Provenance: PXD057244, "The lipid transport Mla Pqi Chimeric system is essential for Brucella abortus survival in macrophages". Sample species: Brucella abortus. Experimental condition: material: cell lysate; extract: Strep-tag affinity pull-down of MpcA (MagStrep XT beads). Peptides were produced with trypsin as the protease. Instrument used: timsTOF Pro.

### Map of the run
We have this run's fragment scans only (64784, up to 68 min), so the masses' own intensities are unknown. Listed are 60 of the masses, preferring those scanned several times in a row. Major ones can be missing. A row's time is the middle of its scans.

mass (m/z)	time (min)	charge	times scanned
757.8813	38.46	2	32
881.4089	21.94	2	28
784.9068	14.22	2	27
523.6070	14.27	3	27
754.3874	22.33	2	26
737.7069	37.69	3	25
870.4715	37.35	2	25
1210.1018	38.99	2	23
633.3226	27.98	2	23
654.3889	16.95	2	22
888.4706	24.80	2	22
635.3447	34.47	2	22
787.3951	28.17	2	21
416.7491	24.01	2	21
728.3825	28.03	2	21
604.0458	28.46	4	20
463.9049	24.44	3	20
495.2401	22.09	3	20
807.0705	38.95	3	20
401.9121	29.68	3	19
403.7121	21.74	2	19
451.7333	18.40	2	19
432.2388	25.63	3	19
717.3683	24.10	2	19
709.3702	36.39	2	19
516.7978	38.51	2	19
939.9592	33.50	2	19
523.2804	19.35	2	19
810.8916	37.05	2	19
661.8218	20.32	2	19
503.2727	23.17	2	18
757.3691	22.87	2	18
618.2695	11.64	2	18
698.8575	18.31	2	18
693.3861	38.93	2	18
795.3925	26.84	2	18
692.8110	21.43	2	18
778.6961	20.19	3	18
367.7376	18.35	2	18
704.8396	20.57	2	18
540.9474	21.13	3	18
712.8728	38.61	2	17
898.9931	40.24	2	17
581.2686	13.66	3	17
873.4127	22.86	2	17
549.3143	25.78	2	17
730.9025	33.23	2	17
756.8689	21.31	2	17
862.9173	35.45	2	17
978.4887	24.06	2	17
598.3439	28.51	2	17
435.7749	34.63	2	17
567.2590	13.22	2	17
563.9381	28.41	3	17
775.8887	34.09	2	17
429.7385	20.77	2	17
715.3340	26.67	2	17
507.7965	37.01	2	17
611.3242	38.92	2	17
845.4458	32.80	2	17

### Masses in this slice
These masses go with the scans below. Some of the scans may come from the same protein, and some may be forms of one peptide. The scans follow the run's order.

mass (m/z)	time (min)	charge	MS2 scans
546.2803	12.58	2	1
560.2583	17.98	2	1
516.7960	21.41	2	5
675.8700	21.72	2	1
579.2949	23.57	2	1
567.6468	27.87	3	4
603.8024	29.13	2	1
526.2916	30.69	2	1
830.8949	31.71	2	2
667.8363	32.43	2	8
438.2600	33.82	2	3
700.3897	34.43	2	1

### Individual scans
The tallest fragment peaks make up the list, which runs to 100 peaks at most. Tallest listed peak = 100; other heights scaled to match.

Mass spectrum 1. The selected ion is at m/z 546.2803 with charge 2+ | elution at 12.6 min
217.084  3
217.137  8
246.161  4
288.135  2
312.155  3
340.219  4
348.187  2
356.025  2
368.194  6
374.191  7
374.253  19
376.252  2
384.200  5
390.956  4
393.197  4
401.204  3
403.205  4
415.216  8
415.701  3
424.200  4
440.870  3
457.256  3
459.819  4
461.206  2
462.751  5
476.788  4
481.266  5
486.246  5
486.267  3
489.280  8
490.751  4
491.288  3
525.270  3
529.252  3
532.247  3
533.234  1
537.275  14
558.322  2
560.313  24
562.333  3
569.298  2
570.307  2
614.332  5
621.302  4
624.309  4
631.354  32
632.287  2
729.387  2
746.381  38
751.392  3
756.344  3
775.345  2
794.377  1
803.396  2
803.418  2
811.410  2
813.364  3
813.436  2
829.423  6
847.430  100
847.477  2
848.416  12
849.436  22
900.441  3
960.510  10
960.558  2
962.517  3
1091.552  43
Shortlist:
#1 MLTDAADKAR: firm
From: Hypothetical toulene ABC transporter, permease protein (BruAb1_1024, Q57DB0)
Peak identities:
246.161	y2 +AR
374.253	y3 +K
489.280	y4 +D
560.313	y5 +A
631.354	y6 +A
746.381	y7 +D
847.430	y8 +T
960.510	y9 +L
461.206	b4
532.247	b5 +A
614.332	y6-17
829.423	y8-18
415.216	y8-18^2
415.701	y8-17^2
217.137	a2
537.275	precursor-18^2
1091.552	precursor
217.084	TD internal
401.204	LTDA internal

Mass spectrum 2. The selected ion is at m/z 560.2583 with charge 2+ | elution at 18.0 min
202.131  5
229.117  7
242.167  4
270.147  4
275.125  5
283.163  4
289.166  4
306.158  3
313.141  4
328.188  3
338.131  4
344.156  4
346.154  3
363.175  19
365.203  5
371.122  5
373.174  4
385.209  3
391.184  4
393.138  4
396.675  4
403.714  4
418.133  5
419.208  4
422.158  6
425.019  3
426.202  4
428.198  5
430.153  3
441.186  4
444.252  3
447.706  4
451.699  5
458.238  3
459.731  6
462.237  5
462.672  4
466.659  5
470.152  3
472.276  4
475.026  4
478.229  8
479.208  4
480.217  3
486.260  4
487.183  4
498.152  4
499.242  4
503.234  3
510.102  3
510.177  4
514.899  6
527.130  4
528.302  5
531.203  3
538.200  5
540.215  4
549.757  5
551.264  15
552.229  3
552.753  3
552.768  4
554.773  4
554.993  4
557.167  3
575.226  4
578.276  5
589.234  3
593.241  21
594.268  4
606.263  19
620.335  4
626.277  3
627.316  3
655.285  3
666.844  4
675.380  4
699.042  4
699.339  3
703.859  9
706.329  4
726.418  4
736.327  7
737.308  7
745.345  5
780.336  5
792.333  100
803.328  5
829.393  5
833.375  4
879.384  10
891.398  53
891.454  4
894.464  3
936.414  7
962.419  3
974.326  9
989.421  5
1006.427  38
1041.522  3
Shortlist:
#1 IDVGEQDGMR: firm
From: Hypothetical toulene ABC transporter, permease protein (BruAb1_1024, Q57DB0)
Peak identities:
306.158	y2 +MR
363.175	y3 +G
606.263	y5 +QD
792.333	y7 +GE
396.675	y7^2
891.398	y8 +V
1006.427	y9 +D
229.117	b2 +ID
328.188	b3 +V
385.209	b4 +G
346.154	y3-17
589.234	y5-17

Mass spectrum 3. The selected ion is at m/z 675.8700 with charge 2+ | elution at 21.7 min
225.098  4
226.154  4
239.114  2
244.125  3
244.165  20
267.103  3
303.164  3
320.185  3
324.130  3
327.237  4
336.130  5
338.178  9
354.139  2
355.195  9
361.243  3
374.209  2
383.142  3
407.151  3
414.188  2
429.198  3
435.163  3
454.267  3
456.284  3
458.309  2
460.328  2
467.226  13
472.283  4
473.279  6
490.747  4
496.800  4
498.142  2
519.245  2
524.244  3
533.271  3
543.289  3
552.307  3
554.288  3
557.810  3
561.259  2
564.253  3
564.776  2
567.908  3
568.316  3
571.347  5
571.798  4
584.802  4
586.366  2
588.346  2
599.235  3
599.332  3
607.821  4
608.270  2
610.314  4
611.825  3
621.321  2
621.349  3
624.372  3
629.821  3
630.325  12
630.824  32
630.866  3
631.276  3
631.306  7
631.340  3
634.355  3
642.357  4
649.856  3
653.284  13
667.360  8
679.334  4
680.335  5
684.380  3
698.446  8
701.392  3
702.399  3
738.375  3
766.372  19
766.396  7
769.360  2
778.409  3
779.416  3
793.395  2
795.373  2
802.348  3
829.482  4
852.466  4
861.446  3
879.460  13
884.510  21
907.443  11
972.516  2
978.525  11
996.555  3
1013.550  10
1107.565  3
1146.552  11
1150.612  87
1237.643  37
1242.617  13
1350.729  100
Shortlist:
#1 LSHEGEIIVEPK: firm
From: RNA methyltransferase hypothetical, TrmA family (BruAb1_0460, Q57ES9)
Peak identities:
244.165	y2 +PK
472.283	y4 +VE
698.446	y6 +II
884.510	y8 +GE
1013.550	y9 +E
1150.612	y10 +H
1237.643	y11 +S
338.178	b3 +LSH
467.226	b4 +E
524.244	b5 +G
653.284	b6 +E
766.372	b7 +I
879.460	b8 +I
978.525	b9 +V
1107.565	b10 +E
554.288	b10^2
226.154	y2-18
355.195	y3-18
454.267	y4-18
610.314	y11-18^2
861.446	b8-18
738.375	a7
667.360	precursor-17^2
1350.729	precursor
225.098	SH internal
324.130	HEG internal
336.130	SHE-18 internal
354.139	SHE internal
429.198	EGEI internal

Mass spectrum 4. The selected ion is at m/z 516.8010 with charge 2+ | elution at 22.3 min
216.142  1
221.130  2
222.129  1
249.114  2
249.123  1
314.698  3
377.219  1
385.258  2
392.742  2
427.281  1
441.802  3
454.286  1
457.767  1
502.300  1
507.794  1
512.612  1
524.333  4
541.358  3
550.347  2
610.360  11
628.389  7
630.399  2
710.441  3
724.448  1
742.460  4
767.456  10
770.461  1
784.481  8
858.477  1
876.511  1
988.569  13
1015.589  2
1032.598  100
Shortlist: unassigned

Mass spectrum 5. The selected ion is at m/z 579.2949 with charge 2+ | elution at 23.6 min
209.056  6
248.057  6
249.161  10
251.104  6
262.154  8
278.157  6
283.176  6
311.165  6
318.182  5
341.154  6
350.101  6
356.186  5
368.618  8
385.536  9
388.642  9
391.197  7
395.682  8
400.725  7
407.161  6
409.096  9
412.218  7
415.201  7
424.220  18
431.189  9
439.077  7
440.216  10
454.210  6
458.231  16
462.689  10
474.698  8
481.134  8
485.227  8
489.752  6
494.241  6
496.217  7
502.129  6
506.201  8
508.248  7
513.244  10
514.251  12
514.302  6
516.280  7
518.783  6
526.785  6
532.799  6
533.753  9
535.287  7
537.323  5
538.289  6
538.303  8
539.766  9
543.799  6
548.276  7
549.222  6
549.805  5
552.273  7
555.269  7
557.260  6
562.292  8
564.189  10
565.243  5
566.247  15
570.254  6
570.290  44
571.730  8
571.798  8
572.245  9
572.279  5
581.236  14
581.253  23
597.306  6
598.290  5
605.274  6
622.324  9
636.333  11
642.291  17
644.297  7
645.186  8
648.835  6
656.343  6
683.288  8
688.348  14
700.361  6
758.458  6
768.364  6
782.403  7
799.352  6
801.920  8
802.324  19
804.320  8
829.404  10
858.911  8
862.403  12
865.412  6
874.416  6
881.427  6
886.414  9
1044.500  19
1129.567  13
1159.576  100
Shortlist:
#1 LGTGEYLYNK: firm
From: Peptide methionine sulfoxide reductase MsrB (msrB, Q577K9)
Peak identities:
424.220	y3 +YNK
700.361	y5 +YL
829.404	y6 +E
415.201	y6^2
886.414	y7 +G
494.241	y8^2 +T
1044.500	y9 +G
458.231	b5
485.227	y8-18^2
311.165	b4-18
440.216	b5-18
570.290	precursor-18^2

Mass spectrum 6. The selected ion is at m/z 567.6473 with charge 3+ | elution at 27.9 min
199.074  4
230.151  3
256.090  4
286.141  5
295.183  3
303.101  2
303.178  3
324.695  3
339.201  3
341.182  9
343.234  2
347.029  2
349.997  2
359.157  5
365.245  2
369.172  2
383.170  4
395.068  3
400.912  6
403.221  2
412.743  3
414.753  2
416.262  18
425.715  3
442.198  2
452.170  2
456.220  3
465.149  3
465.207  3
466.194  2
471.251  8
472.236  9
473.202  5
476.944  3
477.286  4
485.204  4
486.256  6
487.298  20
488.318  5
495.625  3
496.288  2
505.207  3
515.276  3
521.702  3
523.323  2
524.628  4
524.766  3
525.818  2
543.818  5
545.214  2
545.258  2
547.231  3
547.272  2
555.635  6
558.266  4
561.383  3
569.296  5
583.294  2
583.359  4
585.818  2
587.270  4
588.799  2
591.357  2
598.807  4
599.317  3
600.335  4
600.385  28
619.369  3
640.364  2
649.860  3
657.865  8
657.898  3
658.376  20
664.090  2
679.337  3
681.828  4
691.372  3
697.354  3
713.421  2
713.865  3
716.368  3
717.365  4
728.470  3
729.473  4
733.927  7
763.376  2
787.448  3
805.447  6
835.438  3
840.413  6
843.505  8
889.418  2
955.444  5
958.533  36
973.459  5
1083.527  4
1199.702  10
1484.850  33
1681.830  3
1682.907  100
Shortlist: unassigned

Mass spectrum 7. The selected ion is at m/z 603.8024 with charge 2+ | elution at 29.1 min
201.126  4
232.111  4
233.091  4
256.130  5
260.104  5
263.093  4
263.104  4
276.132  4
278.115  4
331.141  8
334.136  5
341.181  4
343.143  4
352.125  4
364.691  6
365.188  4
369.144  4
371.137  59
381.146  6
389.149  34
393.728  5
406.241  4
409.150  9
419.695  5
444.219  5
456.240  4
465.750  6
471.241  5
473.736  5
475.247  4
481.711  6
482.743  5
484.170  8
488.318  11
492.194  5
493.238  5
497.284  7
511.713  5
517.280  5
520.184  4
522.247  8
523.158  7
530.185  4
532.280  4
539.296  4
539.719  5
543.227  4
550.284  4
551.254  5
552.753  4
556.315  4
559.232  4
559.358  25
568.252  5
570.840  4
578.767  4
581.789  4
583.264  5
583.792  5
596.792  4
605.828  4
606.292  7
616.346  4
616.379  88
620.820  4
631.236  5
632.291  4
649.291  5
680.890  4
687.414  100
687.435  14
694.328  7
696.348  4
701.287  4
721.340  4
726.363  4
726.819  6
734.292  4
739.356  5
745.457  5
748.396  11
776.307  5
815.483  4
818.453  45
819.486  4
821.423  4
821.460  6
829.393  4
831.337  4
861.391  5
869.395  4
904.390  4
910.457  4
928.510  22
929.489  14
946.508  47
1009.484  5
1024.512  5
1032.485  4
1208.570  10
Shortlist:
#1 EMQMAGATVLR: firm
From: Uncharacterized protein (BruAb2_0413, Q578U2)
Peak identities:
488.318	y4
559.358	y5 +A
616.379	y6 +G
687.414	y7 +A
818.453	y8 +M
946.508	y9 +Q
389.149	b3 +EMQ
520.184	b4 +M
1032.485	b10
928.510	y9-18
929.489	y9-17
371.137	b3-18
492.194	a4
232.111	MQ-28 internal
260.104	MQ internal
331.141	QMA internal

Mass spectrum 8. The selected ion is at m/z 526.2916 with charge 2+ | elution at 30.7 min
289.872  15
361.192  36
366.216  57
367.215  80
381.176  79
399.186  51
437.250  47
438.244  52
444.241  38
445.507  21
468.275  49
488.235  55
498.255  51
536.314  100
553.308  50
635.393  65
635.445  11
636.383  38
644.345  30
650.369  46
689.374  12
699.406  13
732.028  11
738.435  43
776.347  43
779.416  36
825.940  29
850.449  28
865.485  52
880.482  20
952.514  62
Shortlist: unknown

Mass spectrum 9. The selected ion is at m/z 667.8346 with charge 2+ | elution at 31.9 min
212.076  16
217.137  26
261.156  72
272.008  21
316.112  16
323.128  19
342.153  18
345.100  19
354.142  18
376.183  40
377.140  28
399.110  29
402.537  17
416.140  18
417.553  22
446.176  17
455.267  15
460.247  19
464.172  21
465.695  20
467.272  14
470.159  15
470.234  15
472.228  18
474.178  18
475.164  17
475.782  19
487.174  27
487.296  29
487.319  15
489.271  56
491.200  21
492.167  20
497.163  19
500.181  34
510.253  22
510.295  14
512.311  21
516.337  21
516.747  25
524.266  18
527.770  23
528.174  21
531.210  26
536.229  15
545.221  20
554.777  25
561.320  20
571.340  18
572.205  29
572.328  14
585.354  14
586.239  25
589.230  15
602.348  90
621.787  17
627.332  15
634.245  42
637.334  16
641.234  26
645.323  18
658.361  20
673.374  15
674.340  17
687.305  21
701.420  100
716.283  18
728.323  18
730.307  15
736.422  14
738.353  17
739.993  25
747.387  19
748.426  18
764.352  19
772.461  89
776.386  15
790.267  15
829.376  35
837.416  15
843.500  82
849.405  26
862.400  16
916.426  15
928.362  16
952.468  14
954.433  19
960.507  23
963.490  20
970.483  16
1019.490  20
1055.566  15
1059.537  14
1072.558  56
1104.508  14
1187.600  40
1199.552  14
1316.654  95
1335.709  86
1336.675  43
Shortlist: unknown

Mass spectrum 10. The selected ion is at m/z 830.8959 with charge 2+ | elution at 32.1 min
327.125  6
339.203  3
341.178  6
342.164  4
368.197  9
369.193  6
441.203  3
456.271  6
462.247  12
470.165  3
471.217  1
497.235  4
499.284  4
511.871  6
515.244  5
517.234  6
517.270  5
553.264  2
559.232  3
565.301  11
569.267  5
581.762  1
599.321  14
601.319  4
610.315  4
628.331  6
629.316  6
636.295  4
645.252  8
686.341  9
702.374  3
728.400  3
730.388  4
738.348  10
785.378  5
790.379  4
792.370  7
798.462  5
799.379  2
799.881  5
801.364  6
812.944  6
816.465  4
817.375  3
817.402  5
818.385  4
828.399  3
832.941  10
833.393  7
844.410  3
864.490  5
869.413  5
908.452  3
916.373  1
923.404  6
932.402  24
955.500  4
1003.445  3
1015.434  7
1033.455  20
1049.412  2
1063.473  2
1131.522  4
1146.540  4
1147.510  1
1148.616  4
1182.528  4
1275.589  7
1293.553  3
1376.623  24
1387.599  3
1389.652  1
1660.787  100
Shortlist:
#1 ANVTELTDMSHGMVR: firm
From: Peptide methionine sulfoxide reductase MsrB (msrB, Q577K9)
Peak identities:
462.247	y4
686.341	y6 +SH
817.375	y7 +M
932.402	y8 +D
1033.455	y9 +T
517.234	y9^2
1146.540	y10 +L
1275.589	y11 +E
1376.623	y12 +T
738.348	y13^2 +V
515.244	b5
628.331	b6 +L
844.410	b8 +TD
1387.599	b13
799.379	y7-18
1015.434	y9-18
368.197	b4-18
497.235	b5-18
610.315	b6-18
1182.528	b11-17
1660.787	precursor

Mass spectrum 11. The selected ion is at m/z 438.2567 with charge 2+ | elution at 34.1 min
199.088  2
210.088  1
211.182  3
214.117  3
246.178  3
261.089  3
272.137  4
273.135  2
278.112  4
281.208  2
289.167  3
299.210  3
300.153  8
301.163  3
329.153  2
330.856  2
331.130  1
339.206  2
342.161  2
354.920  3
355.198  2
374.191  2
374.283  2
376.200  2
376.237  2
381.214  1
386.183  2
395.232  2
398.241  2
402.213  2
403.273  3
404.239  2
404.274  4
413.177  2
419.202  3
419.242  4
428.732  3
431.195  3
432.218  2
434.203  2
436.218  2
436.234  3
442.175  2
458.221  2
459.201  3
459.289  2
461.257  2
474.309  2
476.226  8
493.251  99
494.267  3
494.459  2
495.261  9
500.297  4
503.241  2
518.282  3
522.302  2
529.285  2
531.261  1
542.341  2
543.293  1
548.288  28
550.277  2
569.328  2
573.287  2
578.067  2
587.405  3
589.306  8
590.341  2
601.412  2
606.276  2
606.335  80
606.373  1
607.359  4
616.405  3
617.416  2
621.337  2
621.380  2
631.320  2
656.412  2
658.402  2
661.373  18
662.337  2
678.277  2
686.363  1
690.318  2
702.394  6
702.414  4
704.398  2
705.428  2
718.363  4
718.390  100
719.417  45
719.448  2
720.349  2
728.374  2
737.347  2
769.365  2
Shortlist:
#1 GVLLGFNR: firm
From: RNA methyltransferase hypothetical, TrmA family (BruAb1_0460, Q57ES9)
Peak identities:
436.234	y3 +FNR
493.251	y4 +G
606.335	y5 +L
719.417	y6 +L
272.137	y2-17
419.202	y3-17
476.226	y4-17
589.306	y5-17
702.394	y6-17
Looks chimeric with: GVGLEMLR (2+), giving b3 214.117, y3 419.242, y4 548.288, y5 661.373, y6 718.390

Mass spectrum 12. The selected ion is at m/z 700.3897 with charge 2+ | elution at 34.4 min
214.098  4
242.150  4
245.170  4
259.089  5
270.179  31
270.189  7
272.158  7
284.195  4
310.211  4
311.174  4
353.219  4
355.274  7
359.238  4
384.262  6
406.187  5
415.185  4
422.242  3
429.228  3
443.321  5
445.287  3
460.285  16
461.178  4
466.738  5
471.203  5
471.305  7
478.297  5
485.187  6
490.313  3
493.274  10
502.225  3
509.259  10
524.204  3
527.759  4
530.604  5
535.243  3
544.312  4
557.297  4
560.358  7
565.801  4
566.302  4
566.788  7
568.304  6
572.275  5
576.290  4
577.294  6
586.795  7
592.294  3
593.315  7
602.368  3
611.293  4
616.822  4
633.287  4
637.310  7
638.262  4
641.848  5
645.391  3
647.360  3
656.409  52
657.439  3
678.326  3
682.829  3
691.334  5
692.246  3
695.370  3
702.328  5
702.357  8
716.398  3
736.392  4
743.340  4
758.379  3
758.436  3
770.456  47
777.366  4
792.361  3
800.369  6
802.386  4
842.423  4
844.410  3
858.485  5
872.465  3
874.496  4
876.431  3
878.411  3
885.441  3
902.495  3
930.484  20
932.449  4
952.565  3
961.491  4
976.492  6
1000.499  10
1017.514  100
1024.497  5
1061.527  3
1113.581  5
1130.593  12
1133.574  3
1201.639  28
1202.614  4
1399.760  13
Shortlist:
#1 VVAISC(+57.02)NPVTLAR: firm
From: RNA methyltransferase hypothetical, TrmA family (BruAb1_0460, Q57ES9)
Peak identities:
359.238	y3 +LAR
460.285	y4 +T
656.409	y6 +PV
770.456	y7 +N
930.484	y8 +C(+57.02)
1017.514	y9 +S
509.259	y9^2
1130.593	y10 +I
565.801	y10^2
1201.639	y11 +A
270.179	b3 +VVA
1000.499	y9-17
1113.581	y10-17
557.297	y10-17^2
641.848	y12-18^2
1024.497	b10-17
1399.760	precursor
272.158	AIS internal
284.195	VAI internal
471.203	C(+57.02)NPV internal
566.302	y10^2 iso1

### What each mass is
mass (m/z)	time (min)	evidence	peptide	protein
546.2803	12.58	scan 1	MLTDAADKAR	Hypothetical toulene ABC transporter, permease protein (Q57DB0)
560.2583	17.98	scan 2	IDVGEQDGMR	Hypothetical toulene ABC transporter, permease protein (Q57DB0)
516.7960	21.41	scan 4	unlabelled	-
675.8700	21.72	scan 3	LSHEGEIIVEPK	RNA methyltransferase hypothetical, TrmA family (Q57ES9)
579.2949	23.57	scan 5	LGTGEYLYNK	msrB
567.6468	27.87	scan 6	unlabelled	-
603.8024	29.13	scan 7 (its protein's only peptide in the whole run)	EMQMAGATVLR	Uncharacterized protein (Q578U2) (rests on one peptide)
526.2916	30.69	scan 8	unlabelled	-
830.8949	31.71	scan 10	ANVTELTDMSHGMVR	msrB
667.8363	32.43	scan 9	unlabelled	-
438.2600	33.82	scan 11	GVLLGFNR	RNA methyltransferase hypothetical, TrmA family (Q57ES9)
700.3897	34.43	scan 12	VVAISC(+57.02)NPVTLAR	RNA methyltransferase hypothetical, TrmA family (Q57ES9)

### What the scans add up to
- Scans 1 and 2: 2 peptides of Hypothetical toulene ABC transporter, permease protein (BruAb1_1024, Q57DB0). These scans cover residues 1-10 and 19-28 of its 391 residues.
- Scans 3, 11 and 12: 3 peptides of RNA methyltransferase hypothetical, TrmA family (BruAb1_0460, Q57ES9). These scans cover residues 130-137, 218-229 and 365-377 of its 415 residues.
- Scans 5 and 10: 2 peptides of Peptide methionine sulfoxide reductase MsrB (msrB, Q577K9). These scans cover residues 29-38 and 75-89 of its 146 residues.